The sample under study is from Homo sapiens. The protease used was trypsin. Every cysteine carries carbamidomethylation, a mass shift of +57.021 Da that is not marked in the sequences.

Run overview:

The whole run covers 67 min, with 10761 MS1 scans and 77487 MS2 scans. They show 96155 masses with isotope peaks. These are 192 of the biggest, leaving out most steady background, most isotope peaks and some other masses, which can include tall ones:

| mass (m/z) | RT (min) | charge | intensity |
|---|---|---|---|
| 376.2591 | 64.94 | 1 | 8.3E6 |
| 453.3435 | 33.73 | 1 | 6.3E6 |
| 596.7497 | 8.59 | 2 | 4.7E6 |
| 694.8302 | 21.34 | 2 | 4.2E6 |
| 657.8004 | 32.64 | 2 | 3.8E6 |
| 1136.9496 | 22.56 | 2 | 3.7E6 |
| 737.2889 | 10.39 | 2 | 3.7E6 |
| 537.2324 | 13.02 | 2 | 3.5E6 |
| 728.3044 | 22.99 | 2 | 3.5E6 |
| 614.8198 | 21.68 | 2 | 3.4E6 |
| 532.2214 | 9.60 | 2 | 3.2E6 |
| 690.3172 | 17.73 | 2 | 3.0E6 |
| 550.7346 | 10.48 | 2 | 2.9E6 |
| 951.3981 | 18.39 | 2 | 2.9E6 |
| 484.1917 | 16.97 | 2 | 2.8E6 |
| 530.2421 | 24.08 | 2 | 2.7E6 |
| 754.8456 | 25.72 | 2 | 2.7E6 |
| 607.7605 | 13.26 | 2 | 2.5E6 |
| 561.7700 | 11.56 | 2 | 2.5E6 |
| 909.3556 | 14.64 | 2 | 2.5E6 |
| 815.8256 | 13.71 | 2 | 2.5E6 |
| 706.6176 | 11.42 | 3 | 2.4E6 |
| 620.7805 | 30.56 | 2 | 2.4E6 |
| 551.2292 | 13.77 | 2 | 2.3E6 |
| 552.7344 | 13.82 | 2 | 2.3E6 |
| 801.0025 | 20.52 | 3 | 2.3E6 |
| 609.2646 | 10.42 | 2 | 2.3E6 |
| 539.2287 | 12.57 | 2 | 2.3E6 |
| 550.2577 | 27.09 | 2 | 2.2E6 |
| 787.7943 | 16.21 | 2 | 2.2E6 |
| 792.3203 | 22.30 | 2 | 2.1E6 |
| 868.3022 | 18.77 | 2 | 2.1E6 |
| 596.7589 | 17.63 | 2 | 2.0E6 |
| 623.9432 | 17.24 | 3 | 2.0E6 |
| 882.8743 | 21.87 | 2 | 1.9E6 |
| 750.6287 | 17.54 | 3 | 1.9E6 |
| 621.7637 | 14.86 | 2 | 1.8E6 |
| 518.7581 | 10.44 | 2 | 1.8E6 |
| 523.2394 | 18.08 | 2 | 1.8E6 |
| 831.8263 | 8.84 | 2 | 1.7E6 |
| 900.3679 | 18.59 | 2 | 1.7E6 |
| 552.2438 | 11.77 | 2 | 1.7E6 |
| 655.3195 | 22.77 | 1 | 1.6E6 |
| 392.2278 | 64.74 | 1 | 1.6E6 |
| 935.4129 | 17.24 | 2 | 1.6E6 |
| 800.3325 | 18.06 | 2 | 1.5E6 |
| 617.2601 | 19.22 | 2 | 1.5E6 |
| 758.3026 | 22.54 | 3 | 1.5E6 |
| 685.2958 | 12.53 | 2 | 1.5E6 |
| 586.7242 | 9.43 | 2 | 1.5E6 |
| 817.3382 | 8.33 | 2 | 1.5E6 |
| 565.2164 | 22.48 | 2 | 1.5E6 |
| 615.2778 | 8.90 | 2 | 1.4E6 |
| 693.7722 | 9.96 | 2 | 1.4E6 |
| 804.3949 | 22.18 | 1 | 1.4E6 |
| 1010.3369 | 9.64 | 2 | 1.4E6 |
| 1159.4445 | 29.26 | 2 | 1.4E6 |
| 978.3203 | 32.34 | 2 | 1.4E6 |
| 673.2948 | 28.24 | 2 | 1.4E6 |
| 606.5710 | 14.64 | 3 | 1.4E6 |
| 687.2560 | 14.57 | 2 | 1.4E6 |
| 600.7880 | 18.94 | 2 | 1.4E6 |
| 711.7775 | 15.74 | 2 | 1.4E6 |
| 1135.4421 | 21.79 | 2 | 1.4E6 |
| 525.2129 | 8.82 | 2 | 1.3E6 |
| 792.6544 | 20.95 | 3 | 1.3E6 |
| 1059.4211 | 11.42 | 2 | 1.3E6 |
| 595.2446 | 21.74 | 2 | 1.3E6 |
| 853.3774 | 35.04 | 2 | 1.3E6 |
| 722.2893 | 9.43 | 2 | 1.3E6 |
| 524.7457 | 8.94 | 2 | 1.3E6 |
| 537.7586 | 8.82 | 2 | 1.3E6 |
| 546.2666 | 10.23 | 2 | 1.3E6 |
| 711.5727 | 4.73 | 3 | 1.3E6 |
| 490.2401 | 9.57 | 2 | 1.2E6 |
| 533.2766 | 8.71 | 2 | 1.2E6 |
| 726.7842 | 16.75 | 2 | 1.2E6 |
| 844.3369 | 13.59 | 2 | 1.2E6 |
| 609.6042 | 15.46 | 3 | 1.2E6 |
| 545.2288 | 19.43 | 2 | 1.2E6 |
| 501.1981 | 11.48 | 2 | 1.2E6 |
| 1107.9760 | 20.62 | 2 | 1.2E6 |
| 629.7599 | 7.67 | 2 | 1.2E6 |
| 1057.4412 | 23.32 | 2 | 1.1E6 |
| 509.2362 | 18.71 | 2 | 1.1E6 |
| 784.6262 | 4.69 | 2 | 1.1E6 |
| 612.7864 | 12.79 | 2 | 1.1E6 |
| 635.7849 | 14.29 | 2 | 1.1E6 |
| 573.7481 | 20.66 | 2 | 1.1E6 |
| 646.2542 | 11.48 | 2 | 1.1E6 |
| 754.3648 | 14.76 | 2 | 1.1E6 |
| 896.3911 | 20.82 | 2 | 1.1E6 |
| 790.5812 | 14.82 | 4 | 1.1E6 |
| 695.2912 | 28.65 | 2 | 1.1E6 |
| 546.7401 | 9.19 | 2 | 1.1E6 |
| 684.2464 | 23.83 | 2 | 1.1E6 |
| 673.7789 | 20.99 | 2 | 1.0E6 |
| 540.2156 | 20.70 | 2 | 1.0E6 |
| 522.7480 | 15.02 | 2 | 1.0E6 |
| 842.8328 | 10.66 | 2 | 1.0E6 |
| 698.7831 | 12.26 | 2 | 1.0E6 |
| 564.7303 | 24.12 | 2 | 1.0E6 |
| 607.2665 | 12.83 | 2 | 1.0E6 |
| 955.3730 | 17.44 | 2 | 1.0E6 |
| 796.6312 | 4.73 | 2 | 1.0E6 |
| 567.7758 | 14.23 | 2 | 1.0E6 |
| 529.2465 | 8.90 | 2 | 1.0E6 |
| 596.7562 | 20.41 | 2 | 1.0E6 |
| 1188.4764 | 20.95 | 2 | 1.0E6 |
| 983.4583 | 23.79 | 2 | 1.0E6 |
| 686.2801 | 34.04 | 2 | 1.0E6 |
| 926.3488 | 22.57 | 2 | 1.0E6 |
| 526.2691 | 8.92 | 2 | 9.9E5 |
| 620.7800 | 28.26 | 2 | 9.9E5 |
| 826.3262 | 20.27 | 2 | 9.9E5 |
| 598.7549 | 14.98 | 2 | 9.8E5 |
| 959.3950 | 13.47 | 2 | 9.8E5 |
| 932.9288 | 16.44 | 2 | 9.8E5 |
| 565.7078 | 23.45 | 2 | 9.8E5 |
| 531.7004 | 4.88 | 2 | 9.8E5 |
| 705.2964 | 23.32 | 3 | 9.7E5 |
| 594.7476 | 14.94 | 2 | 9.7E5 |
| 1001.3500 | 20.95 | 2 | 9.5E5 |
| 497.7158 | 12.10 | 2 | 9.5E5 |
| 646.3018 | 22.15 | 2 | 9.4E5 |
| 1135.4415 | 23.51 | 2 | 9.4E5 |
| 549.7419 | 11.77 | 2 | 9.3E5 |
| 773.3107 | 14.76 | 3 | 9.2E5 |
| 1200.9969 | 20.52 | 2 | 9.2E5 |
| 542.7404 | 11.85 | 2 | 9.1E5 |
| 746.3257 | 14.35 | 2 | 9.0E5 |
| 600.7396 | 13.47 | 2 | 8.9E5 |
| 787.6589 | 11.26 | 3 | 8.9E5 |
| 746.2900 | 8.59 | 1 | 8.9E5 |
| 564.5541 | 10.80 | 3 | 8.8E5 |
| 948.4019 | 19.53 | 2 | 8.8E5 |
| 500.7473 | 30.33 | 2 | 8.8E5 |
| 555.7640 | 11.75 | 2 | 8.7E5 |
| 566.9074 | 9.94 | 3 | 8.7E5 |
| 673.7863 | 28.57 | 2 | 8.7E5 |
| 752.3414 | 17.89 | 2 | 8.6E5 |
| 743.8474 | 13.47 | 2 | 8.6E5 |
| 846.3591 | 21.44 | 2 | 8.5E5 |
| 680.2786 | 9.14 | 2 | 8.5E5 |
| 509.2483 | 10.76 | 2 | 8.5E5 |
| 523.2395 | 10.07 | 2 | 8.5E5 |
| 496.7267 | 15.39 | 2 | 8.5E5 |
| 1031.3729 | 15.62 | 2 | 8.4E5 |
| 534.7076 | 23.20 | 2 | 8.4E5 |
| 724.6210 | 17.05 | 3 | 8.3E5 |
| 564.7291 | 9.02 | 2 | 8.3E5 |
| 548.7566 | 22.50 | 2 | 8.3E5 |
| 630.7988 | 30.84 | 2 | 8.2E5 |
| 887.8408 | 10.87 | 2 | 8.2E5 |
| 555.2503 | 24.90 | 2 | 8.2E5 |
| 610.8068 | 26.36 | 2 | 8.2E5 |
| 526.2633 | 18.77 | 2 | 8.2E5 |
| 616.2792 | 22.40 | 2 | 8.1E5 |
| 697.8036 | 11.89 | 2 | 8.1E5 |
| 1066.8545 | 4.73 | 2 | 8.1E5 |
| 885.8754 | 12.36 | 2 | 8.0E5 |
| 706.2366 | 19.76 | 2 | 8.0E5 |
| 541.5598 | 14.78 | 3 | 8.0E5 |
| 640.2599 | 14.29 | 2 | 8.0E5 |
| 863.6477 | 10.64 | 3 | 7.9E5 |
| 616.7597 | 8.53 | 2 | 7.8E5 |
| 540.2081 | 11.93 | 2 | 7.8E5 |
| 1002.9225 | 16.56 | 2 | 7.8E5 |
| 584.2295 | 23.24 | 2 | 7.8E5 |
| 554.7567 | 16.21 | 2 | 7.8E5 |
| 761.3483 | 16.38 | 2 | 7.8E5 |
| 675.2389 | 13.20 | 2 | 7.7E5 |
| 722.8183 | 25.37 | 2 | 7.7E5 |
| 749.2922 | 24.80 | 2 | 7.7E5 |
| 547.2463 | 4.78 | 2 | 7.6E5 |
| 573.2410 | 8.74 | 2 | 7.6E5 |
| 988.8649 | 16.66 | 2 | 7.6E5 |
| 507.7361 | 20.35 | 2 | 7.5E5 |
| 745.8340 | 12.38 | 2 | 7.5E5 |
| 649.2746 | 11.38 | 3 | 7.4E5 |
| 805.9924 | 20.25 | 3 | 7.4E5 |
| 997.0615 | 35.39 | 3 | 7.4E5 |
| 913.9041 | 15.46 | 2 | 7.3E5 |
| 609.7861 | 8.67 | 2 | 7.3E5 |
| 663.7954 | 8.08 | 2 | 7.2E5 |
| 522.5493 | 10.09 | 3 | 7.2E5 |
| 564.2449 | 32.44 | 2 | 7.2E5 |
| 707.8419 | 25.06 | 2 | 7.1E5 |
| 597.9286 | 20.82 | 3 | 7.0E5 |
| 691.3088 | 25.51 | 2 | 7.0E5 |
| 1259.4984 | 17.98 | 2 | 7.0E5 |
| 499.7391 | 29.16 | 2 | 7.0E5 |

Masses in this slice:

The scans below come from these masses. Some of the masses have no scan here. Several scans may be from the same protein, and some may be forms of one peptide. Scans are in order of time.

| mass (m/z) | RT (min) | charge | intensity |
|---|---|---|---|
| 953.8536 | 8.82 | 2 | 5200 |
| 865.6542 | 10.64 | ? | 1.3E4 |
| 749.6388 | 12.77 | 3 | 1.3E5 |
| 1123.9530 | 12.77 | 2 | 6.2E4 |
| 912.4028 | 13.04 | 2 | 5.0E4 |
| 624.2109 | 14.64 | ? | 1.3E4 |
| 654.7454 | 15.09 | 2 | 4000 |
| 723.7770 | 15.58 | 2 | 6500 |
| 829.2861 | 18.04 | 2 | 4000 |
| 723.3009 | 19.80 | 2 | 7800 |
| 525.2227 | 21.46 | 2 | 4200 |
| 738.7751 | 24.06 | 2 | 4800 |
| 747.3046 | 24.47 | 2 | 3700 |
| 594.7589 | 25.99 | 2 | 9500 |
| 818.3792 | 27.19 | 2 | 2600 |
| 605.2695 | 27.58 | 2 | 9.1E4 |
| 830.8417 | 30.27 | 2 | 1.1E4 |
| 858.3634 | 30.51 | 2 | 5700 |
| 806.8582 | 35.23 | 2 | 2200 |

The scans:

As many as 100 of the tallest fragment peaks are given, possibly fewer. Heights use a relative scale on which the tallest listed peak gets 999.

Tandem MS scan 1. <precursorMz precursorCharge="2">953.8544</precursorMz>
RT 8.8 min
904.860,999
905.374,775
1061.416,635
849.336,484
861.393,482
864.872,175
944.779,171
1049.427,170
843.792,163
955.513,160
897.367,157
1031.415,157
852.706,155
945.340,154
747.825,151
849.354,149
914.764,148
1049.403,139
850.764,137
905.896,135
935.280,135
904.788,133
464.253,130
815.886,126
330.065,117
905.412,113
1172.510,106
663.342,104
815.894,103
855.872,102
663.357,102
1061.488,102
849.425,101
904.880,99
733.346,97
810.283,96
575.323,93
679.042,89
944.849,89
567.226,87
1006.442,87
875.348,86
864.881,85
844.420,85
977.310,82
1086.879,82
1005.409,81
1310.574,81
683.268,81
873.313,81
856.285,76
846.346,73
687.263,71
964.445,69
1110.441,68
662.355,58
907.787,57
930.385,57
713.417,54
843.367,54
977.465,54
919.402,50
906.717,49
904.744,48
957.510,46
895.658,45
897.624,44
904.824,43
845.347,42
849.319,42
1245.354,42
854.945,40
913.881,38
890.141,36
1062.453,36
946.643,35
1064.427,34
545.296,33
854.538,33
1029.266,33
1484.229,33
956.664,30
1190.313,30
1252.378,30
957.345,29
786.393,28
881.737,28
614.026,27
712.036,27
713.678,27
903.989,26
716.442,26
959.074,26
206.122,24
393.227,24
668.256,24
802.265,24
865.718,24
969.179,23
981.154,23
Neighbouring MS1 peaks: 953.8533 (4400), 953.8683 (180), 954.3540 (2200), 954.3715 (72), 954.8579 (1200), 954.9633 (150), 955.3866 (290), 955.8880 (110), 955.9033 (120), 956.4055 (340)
Rank 1: no reliable match

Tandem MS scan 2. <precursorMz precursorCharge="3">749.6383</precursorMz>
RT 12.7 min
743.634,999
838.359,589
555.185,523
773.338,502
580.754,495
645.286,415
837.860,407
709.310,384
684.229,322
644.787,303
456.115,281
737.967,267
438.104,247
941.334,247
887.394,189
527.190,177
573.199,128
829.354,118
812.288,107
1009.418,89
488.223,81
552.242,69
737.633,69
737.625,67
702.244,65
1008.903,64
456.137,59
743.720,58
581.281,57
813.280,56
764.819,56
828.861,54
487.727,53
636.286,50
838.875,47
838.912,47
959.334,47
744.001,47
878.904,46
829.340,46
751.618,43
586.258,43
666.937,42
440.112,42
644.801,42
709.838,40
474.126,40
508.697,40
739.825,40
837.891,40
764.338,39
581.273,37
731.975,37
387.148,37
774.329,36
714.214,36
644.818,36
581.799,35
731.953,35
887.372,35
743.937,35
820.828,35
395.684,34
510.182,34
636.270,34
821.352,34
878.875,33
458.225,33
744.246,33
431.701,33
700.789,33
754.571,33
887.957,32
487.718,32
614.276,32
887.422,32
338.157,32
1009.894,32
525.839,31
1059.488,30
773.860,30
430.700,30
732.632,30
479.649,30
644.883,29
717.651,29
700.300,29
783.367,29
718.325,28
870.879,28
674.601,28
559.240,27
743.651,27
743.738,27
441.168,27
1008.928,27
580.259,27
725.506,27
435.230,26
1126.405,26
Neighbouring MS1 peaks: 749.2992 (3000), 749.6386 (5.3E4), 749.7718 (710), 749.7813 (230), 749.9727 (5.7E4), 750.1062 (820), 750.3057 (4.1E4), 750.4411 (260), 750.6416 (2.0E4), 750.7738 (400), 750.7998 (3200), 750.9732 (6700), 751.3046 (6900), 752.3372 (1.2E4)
Rank 1: ETY(ph)VEQEQGENANDRNDR (confidence 99%)
Source protein: Exosome complex exonuclease RRP44 (DIS3, Q9Y2L1)
Peak annotations: 338.16 y5^2, 430.70 y7^2, 456.12 b3-18, 474.13 b3, 487.73 y8^2, 552.24 y9^2, 555.19 b4-18, 573.20 b4, 580.75 y10^2, 636.27 y11-17^2, 644.79 y11^2, 684.23 b5-18, 700.30 y12-18^2, 700.79 y12-17^2, 702.24 b5, 709.31 y12^2, 743.63 precursor-18^3, 764.34 y13-18^2, 764.82 y13-17^2, 773.34 y13^2, 812.29 b6-18, 813.28 b6-17, 828.86 y14-18^2, 829.34 y14-17^2, 837.86 y14^2, 838.36 y14^2 13C, 878.88 y15-17^2, 887.39 y15^2, 941.33 b7-18, 959.33 b7, 1008.90 y16^2, 1126.41 b9-18

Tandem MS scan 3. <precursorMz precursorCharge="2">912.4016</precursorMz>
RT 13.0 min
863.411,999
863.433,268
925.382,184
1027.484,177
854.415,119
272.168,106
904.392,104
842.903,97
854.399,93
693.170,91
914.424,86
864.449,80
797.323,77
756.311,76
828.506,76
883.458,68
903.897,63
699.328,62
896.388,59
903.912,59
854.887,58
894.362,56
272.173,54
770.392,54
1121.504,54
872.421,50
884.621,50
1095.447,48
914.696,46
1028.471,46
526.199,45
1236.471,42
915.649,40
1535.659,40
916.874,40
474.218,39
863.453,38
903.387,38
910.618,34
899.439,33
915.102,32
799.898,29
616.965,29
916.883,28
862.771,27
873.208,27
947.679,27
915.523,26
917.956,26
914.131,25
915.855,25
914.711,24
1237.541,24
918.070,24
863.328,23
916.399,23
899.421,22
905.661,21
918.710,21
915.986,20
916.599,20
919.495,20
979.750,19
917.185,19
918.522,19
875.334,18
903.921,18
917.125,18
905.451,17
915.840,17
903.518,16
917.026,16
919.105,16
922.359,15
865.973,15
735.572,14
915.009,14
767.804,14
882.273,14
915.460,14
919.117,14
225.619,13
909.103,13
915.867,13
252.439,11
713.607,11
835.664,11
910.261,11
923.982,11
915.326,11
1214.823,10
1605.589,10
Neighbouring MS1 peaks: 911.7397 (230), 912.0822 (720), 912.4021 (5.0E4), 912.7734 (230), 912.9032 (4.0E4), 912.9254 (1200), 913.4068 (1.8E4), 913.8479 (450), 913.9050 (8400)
Rank 1: ADREVQAEQPSSSS(ph)PR (confidence 65%); alternatively ADREVQAEQPSSS(ph)SPR (confidence 10%); alternatively ADREVQAEQPSS(ph)SSPR (confidence 5%); alternatively ADREVQAEQPS(ph)SSSPR (confidence 5%)
These differ only in where the modification sits.
Source protein: RNA-binding motif protein, X-linked 2 (RBMX2, Q9Y388)
Peak annotations (first sequence): 272.17 y2, 526.20 y4, 767.80 b14-18^2, 770.39 b7, 797.32 y7, 863.41 precursor-98^2, 899.42 b8, 903.39 precursor-18^2, 903.90 precursor-17^2, 904.39 precursor-17^2 13C, 925.38 y8, 1027.48 b9, 1236.47 y11-17

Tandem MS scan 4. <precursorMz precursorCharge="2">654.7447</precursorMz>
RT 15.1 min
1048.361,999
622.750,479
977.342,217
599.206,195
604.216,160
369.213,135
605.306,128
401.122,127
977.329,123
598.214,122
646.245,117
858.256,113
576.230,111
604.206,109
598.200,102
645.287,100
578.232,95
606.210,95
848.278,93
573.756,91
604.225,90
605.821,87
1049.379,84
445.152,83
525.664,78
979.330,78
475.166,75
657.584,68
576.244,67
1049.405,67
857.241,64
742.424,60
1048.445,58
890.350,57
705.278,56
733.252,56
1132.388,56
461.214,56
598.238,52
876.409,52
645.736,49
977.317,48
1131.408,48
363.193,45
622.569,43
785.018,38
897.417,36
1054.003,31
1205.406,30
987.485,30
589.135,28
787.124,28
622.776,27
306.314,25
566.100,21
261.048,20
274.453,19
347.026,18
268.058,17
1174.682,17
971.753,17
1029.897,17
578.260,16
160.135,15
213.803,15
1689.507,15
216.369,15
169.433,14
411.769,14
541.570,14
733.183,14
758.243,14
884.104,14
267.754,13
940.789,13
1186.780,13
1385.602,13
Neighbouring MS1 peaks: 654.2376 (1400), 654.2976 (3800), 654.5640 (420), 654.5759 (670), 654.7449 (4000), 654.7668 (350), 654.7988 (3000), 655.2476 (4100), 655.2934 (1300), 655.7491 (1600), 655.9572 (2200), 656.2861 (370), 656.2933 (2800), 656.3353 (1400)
Rank 1: LM(ox)AEDEEGY(ph)R (confidence 99%)
Source protein: SWI/SNF-related matrix-associated actin-dependent regulator of chromatin subfamily A member 4 (SMARCA4, P51532) (or a close relative)
Peak annotations: 401.12 y2-17, 445.15 internal AEDE, 461.21 b4, 475.17 y3, 576.23 b5, 598.20 y9^2, 604.22 y4, 645.74 precursor-18^2, 705.28 b6, 733.25 y5, 848.28 y6, 977.33 y7, 1048.36 y8

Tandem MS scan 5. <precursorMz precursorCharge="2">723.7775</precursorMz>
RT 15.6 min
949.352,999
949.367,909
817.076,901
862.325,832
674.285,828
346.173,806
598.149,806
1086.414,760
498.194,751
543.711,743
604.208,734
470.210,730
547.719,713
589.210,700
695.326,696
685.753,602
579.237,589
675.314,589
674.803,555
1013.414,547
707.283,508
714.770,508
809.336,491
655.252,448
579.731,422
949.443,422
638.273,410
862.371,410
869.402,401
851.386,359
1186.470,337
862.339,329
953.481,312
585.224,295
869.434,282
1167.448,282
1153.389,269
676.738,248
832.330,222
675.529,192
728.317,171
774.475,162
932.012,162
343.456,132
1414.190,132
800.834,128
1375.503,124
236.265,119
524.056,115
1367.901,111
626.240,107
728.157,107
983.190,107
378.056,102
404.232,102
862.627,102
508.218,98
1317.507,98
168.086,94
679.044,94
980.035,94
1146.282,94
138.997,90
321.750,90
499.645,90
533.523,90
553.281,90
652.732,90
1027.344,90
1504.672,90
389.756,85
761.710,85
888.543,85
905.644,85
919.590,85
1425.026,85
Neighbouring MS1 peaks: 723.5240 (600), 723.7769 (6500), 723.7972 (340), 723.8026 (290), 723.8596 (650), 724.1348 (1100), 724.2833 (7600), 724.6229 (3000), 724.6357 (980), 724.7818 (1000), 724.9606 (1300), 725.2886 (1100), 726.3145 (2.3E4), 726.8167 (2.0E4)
Rank 1: SSDAHSSWY(ph)NGR (confidence 90%)
Source protein: RNA-binding motif protein, X-linked 2 (RBMX2, Q9Y388)
Peak annotations: 498.19 b5, 543.71 y8^2, 579.24 y9^2, 585.22 b6, 589.21 y4, 714.77 precursor-18^2, 862.33 y6, 949.35 y7, 1086.41 y8

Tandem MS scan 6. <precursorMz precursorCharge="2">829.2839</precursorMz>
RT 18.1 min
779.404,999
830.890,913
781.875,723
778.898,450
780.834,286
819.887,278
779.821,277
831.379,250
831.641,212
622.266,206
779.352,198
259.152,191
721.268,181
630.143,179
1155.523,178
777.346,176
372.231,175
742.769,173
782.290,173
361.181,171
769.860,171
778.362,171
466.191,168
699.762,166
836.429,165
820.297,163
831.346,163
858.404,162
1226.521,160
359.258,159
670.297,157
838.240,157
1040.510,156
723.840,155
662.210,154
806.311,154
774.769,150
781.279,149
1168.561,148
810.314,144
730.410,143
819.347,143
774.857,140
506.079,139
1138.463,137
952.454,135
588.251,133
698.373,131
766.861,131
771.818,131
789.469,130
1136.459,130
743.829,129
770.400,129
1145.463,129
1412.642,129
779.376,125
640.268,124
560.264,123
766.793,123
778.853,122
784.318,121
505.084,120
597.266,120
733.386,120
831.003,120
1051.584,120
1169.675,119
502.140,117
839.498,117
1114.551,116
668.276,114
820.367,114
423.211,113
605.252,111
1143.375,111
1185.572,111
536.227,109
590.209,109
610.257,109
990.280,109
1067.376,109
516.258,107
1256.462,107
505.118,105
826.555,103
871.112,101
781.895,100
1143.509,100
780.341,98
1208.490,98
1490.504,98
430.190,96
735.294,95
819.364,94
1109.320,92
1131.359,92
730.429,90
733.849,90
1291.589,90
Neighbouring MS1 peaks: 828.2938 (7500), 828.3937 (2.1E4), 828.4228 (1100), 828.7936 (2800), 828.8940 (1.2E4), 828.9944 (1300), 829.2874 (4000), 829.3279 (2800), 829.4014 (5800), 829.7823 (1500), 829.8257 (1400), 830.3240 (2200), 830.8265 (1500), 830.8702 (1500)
Rank 1: no reliable match

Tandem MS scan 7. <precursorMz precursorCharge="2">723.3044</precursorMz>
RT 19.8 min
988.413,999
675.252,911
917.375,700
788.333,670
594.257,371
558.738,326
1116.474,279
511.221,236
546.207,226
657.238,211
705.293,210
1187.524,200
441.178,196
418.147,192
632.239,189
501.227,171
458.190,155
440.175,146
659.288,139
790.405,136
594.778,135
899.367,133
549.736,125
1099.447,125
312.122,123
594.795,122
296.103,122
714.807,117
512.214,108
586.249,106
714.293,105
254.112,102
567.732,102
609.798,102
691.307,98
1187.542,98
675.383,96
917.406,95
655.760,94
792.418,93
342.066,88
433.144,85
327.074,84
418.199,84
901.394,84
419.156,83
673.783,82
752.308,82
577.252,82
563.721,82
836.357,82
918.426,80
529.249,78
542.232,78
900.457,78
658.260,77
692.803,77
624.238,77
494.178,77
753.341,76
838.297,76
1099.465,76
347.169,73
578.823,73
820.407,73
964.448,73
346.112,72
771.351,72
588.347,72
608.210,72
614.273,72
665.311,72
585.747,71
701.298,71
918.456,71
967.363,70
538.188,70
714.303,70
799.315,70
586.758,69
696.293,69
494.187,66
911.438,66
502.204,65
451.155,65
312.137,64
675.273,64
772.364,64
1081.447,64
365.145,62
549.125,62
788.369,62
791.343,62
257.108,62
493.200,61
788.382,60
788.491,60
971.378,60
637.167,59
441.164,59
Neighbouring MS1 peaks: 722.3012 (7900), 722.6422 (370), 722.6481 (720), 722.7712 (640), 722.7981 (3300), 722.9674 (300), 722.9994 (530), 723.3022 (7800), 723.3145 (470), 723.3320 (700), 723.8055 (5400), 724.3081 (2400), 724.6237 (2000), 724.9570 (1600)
Rank 1: EEAQAEIEQY(ph)R (confidence 99%)
Source protein: V-type proton ATPase subunit G 1 (ATP6V1G1, O75348)
Peak annotations: 312.12 b3-18, 418.15 y2, 440.18 b4-18, 441.16 b4-17, 458.19 b4, 511.22 b5-18, 546.21 y3, 549.74 y8-18^2, 558.74 y8^2, 585.75 y9-17^2, 594.26 y9^2, 657.24 y4-18, 658.26 b6, 675.25 y4, 714.29 precursor-18^2, 753.34 b7-18, 771.35 b7, 788.33 y5, 899.37 y6-18, 917.38 y6, 971.38 y7-17, 988.41 y7, 1099.45 y8-17, 1116.47 y8

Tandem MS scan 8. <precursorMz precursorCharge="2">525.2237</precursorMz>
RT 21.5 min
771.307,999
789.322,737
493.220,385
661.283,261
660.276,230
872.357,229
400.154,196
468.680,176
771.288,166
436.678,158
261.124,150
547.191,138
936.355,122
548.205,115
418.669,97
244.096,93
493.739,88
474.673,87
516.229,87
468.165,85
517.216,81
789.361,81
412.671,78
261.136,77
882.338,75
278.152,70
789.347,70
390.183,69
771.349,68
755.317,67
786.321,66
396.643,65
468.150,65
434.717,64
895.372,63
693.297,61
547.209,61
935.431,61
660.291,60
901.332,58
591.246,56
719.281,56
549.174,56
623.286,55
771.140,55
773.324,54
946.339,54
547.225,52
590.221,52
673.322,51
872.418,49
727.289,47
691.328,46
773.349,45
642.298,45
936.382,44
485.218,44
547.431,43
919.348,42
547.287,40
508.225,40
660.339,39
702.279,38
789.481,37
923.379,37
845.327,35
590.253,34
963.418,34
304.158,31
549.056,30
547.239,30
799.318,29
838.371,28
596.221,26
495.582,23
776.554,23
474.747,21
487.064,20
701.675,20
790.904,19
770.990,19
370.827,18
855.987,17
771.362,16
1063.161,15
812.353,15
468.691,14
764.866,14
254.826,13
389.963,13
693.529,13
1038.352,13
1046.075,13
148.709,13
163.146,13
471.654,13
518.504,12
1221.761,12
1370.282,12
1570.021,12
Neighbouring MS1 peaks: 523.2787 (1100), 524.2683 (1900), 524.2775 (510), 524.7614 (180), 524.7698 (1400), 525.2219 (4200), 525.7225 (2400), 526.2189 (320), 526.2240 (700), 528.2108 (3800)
Rank 1: LM(ox)ELY(ph)ER (confidence 99%)
Source protein: ATP-binding cassette sub-family F member 2 (ABCF2, Q9UG63)
Peak annotations: 261.12 b2, 304.16 y2, 436.68 y6-64^2, 468.68 y6^2, 493.22 precursor-64^2, 547.19 y3, 660.28 y4, 771.31 y5-18, 789.32 y5, 872.36 y6-64, 936.36 y6

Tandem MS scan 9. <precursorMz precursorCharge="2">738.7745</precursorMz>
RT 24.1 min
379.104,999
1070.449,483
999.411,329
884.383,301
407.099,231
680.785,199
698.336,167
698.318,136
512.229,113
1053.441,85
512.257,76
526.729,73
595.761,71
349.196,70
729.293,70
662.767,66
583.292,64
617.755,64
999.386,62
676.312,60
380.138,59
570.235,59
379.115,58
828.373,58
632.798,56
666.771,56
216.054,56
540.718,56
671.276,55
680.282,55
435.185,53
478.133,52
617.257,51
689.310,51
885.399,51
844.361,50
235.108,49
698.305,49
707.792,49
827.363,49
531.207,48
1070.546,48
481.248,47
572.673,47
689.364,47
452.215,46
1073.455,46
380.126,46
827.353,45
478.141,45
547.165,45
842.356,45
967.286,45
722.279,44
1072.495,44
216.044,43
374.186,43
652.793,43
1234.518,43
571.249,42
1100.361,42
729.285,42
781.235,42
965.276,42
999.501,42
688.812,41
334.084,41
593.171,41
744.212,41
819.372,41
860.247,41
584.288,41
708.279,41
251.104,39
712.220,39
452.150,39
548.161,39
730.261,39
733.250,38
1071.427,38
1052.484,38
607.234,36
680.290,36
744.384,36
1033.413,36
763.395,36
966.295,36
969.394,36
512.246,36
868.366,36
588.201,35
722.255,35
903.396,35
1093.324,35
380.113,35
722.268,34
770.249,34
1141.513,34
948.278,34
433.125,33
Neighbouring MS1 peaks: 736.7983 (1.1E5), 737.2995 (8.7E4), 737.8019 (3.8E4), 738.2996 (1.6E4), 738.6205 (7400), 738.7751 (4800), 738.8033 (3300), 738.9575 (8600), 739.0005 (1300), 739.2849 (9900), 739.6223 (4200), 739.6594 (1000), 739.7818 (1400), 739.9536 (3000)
Rank 1: YY(ph)ADGEDAYAMK (confidence 65%); alternatively Y(ph)YADGEDAYAMK (confidence 35%)
These differ only in where the modification sits.
Source protein: N-alpha-acetyltransferase 10 (NAA10, P41227) (or a close relative)
Peak annotations (first sequence): 216.04 Y(ph) immonium, 235.11 internal AY, 349.20 y3, 379.10 a2, 407.10 b2, 478.14 b3, 512.26 y4, 526.73 y10-18^2, 583.29 y5, 593.17 b4, 698.32 y6, 730.26 precursor-17^2, 827.36 y7, 884.38 y8, 965.28 b8, 999.41 y9, 1070.45 y10

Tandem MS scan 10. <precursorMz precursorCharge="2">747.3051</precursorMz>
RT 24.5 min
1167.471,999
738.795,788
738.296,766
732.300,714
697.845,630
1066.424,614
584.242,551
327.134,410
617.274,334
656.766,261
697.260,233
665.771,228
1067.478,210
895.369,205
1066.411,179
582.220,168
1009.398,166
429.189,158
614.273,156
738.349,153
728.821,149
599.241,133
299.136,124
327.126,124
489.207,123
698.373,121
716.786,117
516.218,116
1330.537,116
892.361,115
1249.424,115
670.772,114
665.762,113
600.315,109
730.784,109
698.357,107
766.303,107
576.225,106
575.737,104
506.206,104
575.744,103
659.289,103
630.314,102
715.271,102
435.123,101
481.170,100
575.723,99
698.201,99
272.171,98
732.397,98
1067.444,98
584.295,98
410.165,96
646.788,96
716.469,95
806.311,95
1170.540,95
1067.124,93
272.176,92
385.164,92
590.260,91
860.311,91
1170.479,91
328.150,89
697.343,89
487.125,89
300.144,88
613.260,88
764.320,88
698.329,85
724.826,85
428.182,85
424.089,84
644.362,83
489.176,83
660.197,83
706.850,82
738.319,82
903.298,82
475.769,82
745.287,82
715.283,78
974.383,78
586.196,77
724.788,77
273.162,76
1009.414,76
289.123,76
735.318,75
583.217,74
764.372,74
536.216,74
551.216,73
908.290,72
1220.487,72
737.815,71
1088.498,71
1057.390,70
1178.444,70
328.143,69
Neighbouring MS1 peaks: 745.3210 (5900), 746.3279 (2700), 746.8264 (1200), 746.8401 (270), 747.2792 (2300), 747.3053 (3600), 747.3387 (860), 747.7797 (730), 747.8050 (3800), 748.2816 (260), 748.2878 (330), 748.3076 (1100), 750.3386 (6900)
Rank 1: YYTGNYDQY(ph)VK (confidence 99%)
Source protein: ATP-binding cassette sub-family F member 2 (ABCF2, Q9UG63)
Peak annotations: 299.14 a2, 327.13 b2, 410.17 b3-18, 428.18 b3, 487.13 internal DQY(ph), 489.21 y3, 575.72 y9-17^2, 576.23 y9-17^2 13C, 582.22 b5-17, 584.24 y9^2, 599.24 b5, 617.27 y4, 656.77 y10-18^2, 665.77 y10^2, 715.27 y5-17, 732.30 y5, 738.30 precursor-18^2, 738.80 precursor-17^2, 745.29 b6-17, 860.31 b7-17, 895.37 y6, 1009.40 y7, 1066.42 y8, 1167.47 y9, 1330.54 y10

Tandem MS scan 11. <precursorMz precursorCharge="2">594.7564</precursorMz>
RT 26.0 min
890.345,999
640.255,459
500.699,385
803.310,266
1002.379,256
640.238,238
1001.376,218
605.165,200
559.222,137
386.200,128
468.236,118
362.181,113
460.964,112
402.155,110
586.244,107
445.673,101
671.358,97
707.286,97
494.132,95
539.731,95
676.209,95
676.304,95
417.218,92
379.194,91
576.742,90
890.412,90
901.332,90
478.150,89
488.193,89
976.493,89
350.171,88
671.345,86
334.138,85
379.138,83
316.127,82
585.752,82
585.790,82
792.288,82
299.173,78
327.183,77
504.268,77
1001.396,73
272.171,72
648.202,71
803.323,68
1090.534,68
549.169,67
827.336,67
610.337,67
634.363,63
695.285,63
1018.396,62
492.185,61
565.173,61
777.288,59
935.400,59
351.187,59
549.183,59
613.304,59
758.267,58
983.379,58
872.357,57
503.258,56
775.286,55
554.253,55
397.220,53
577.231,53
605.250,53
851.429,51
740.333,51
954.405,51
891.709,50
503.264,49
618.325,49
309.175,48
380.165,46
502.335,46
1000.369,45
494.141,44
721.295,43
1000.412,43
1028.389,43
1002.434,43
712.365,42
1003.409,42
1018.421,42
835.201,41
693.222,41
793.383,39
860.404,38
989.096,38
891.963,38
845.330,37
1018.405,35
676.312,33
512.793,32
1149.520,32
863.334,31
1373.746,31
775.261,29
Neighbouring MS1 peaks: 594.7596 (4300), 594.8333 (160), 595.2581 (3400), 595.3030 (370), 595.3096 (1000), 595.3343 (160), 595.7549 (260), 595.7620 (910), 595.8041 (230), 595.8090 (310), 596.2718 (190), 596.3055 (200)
Rank 1: GLQSYY(ph)AVAH (confidence 98%)
Source protein: SWI/SNF-related matrix-associated actin-dependent regulator of chromatin subfamily A member 4 (SMARCA4, P51532)
Peak annotations: 299.17 b3, 386.20 b4, 397.22 y4, 402.16 y6^2, 445.67 y7^2, 494.13 internal SYY(ph), 500.70 y8-18^2, 565.17 internal SYY(ph)A, 585.75 precursor-18^2, 586.24 precursor-17^2, 640.26 y5, 775.26 b6-17, 792.29 b6, 803.31 y6, 845.33 b7-18, 863.33 b7, 890.35 y7, 1000.41 y8-18, 1001.38 y8-17, 1002.38 y8-17 13C, 1018.41 y8

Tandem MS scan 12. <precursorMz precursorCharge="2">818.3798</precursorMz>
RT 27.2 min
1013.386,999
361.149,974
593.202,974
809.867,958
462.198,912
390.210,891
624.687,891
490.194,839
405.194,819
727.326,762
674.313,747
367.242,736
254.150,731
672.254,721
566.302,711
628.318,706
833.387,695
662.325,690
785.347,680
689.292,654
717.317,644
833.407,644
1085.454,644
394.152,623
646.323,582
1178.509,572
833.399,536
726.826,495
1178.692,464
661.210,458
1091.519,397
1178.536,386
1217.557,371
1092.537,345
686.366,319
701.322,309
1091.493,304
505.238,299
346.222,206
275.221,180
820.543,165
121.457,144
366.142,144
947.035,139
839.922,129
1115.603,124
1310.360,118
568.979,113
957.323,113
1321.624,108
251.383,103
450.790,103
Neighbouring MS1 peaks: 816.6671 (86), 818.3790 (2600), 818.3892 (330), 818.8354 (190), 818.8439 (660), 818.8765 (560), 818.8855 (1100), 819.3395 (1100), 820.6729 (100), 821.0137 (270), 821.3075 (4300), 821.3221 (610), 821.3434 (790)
Rank 1: LACLSEEGNEIESGK (confidence 90%)
Source protein: Exosome complex exonuclease RRP44 (DIS3, Q9Y2L1)
Peak annotations: 361.15 internal CLS, 490.19 internal CLSE, 646.32 a6, 662.33 y6, 674.31 b6, 717.32 y13-18^2, 785.35 b7-18, 809.87 precursor-17^2, 833.40 y8, 1085.45 b10-18, 1091.49 y10, 1178.51 y11

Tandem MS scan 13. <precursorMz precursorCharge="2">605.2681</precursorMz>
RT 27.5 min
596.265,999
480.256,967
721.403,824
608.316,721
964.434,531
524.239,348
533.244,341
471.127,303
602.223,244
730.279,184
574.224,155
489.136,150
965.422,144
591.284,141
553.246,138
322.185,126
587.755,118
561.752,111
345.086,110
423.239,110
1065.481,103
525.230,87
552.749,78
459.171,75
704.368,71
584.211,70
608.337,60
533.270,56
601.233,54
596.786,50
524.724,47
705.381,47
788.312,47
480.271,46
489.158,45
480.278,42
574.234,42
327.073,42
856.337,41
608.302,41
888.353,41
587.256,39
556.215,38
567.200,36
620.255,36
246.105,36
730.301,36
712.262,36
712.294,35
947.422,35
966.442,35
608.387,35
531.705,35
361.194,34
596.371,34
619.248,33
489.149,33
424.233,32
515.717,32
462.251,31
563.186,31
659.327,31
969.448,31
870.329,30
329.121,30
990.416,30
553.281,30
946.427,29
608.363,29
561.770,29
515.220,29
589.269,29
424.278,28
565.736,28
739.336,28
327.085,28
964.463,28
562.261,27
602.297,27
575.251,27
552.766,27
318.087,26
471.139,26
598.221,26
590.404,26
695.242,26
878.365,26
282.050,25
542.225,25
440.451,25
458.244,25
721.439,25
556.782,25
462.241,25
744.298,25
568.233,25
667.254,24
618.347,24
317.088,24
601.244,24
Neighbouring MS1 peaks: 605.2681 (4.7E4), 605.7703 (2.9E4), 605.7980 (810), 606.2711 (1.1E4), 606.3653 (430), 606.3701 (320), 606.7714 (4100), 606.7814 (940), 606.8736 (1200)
Rank 1: SGTY(ph)LQGTFR (confidence 99%)
Source protein: Exosome complex exonuclease RRP44 (DIS3, Q9Y2L1)
Peak annotations: 246.11 b3, 317.09 internal TY(ph)-28, 322.19 y2, 327.07 internal TY(ph)-18, 345.09 internal TY(ph), 423.24 y3, 462.24 y4-18, 471.13 b4-18, 480.26 y4, 489.14 b4, 524.24 y8-18^2, 524.72 y8-17^2, 533.24 y8^2, 552.75 y9-18^2, 553.25 y9-17^2, 561.75 y9^2, 584.21 b5-18, 591.28 y5-17, 596.27 precursor-18^2, 602.22 b5, 608.32 y5, 704.37 y6-17, 712.26 b6-18, 721.40 y6, 730.28 b6, 870.33 b8-18, 888.35 b8, 946.43 y7-18, 947.42 y7-18 13C, 964.43 y7, 1065.48 y8

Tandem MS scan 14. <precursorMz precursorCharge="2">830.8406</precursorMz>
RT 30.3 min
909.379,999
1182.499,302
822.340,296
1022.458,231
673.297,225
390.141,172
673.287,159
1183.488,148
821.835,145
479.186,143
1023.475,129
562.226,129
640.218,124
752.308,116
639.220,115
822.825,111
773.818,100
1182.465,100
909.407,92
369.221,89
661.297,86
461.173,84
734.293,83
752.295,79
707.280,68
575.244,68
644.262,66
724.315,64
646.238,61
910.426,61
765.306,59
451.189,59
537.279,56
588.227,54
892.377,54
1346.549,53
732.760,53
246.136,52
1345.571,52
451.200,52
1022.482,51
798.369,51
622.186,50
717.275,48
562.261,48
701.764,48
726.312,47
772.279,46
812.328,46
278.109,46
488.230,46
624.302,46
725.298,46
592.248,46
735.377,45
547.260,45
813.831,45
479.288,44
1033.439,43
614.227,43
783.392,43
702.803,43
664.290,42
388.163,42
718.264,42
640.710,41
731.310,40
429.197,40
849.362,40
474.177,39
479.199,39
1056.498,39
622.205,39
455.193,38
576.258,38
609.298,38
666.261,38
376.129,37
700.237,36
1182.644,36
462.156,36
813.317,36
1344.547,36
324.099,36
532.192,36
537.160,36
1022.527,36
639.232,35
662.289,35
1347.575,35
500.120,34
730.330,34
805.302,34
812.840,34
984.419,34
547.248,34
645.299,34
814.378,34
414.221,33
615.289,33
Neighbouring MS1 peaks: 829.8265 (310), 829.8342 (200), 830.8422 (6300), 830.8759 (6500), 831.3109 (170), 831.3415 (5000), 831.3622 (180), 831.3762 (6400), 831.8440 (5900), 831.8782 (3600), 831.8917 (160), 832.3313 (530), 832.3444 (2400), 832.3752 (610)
Rank 1: NSNYCLPSYTAY(ph)K (confidence 99%)
Source protein: Ubiquitin carboxyl-terminal hydrolase 15 (USP15, Q9Y4E8)
Peak annotations: 390.14 y2, 455.19 y7^2, 461.17 y3, 462.16 b4-17, 479.19 b4, 562.23 y4, 622.19 b5-17, 639.22 b5, 673.29 y10^2, 707.28 y5-18, 724.32 a6, 725.30 y5, 734.29 b6-18, 752.31 b6, 765.31 y12-17^2, 773.82 y12^2, 812.33 y6, 821.84 precursor-18^2, 822.34 precursor-17^2, 849.36 b7, 909.38 y7, 1022.46 y8, 1182.50 y9, 1183.49 b10-17, 1345.57 y10

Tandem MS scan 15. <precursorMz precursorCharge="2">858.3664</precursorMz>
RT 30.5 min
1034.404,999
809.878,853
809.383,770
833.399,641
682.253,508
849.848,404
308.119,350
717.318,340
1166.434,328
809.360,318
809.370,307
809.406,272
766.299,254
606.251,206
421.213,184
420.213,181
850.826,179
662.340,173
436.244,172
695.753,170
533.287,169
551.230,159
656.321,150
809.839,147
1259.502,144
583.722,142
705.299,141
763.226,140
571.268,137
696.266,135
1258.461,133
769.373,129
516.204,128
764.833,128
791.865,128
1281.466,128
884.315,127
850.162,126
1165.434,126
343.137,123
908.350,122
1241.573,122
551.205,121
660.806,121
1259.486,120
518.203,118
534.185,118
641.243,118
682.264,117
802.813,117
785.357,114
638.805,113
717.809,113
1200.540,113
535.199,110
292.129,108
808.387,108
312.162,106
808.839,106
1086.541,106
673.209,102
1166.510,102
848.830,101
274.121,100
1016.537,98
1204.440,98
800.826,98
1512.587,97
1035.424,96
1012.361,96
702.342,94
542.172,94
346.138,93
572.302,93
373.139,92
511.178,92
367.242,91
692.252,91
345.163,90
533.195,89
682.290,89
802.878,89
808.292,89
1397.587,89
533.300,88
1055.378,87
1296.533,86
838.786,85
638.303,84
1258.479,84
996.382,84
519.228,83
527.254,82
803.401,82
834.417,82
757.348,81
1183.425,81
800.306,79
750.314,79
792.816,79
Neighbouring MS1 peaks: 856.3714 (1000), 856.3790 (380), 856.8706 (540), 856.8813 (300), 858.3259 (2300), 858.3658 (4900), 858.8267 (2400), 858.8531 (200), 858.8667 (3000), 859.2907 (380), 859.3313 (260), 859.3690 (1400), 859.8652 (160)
Relative to scan 12, this peptide measures about 79.97 Da heavier. The peaks in common include scan 12's y6 and y8. Moved by the same mass: scan 12's y11 to 1258.48.
Rank 1: LACLS(ph)EEGNEIESGK (confidence 99%)
Source protein: Exosome complex exonuclease RRP44 (DIS3, Q9Y2L1)
Peak annotations: 345.16 b3, 420.21 y4, 527.25 b5-98, 533.29 y5, 662.34 y6, 717.32 y13-98^2, 766.30 y13^2, 785.36 b7-98, 792.82 y14-18^2, 809.37 precursor-98^2, 833.40 y8, 849.85 precursor-17^2, 1165.43 b10-18, 1183.43 b10, 1258.48 y11, 1259.49 y11 13C, 1296.53 b11, 1512.59 b13

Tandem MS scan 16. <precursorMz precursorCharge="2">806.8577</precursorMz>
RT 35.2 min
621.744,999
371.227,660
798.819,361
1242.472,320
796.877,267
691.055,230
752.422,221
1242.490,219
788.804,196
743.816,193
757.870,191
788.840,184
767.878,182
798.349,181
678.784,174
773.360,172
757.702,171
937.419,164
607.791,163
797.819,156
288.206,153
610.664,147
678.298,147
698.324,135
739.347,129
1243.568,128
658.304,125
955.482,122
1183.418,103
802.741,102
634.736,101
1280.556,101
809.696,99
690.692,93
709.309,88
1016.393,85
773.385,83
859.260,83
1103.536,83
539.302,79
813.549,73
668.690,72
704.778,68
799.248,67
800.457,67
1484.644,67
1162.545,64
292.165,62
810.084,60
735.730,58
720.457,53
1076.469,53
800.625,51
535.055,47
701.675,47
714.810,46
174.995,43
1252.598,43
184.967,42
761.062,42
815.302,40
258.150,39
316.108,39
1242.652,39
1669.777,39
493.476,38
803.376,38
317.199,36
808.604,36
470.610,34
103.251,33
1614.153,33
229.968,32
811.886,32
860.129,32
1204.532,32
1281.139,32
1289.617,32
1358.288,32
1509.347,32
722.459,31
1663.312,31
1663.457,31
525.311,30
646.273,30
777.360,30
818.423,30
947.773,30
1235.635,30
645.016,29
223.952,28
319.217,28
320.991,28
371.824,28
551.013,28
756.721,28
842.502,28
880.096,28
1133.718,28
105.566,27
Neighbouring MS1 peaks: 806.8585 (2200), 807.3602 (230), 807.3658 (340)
Rank 1: KELPEY(ph)Y(ph)ELIR (confidence 90%)
Source protein: SWI/SNF-related matrix-associated actin-dependent regulator of chromatin subfamily A member 4 (SMARCA4, P51532) (or a close relative)
Peak annotations: 258.15 b2, 288.21 y2, 371.23 b3, 621.74 y8^2, 678.30 y9^2, 757.87 precursor-98^2, 773.36 y5, 798.35 precursor-17^2, 1016.39 y6, 1242.49 y8

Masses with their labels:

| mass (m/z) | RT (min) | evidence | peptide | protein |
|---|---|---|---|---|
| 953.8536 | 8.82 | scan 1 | unknown | - |
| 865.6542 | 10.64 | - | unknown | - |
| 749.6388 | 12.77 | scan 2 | ETY(ph)VEQEQGENANDRNDR | DIS3 |
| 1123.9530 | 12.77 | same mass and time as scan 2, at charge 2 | ETY(ph)VEQEQGENANDRNDR | DIS3 |
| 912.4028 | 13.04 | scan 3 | ADREVQAEQPSSSS(ph)PR (site uncertain) | RBMX2 |
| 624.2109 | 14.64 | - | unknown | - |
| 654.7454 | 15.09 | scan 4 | LM(ox)AEDEEGY(ph)R | SMARCA4 (or a close relative) |
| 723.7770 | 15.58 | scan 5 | SSDAHSSWY(ph)NGR | RBMX2 |
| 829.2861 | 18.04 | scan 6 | unknown | - |
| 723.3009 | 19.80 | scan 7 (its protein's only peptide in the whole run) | EEAQAEIEQY(ph)R | ATP6V1G1 (rests on one peptide) |
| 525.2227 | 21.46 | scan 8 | LM(ox)ELY(ph)ER | ABCF2 |
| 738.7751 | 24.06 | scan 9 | YY(ph)ADGEDAYAMK (site uncertain) | NAA10 (or a close relative) |
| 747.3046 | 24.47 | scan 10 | YYTGNYDQY(ph)VK | ABCF2 |
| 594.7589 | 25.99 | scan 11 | GLQSYY(ph)AVAH | SMARCA4 |
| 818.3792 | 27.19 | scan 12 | LACLSEEGNEIESGK | DIS3 |
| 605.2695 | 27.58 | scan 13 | SGTY(ph)LQGTFR | DIS3 |
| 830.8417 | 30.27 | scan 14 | NSNYCLPSYTAY(ph)K | USP15 |
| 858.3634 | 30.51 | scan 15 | LACLS(ph)EEGNEIESGK | DIS3 |
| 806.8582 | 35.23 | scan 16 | KELPEY(ph)Y(ph)ELIR | SMARCA4 (or a close relative) |

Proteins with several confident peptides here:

- Scans 2, 12, 13 and 15: 3 peptides of Exosome complex exonuclease RRP44 (DIS3, Q9Y2L1). These scans cover residues 130-147, 211-225 and 243-252 of its 958 residues.
- Scans 3 and 5: 2 peptides of RNA-binding motif protein, X-linked 2 (RBMX2, Q9Y388). These scans cover residues 175-190 and 272-283 of its 322 residues.
- Scans 4, 11 and 16: 3 peptides of SWI/SNF-related matrix-associated actin-dependent regulator of chromatin subfamily A member 4 (SMARCA4, P51532). These scans cover residues 530-539, 727-736 and 1492-1502 of its 1647 residues. 2 of the peptides could also come from a close relative.
- Scans 8 and 10: 2 peptides of ATP-binding cassette sub-family F member 2 (ABCF2, Q9UG63). These scans cover residues 189-195 and 305-315 of its 623 residues.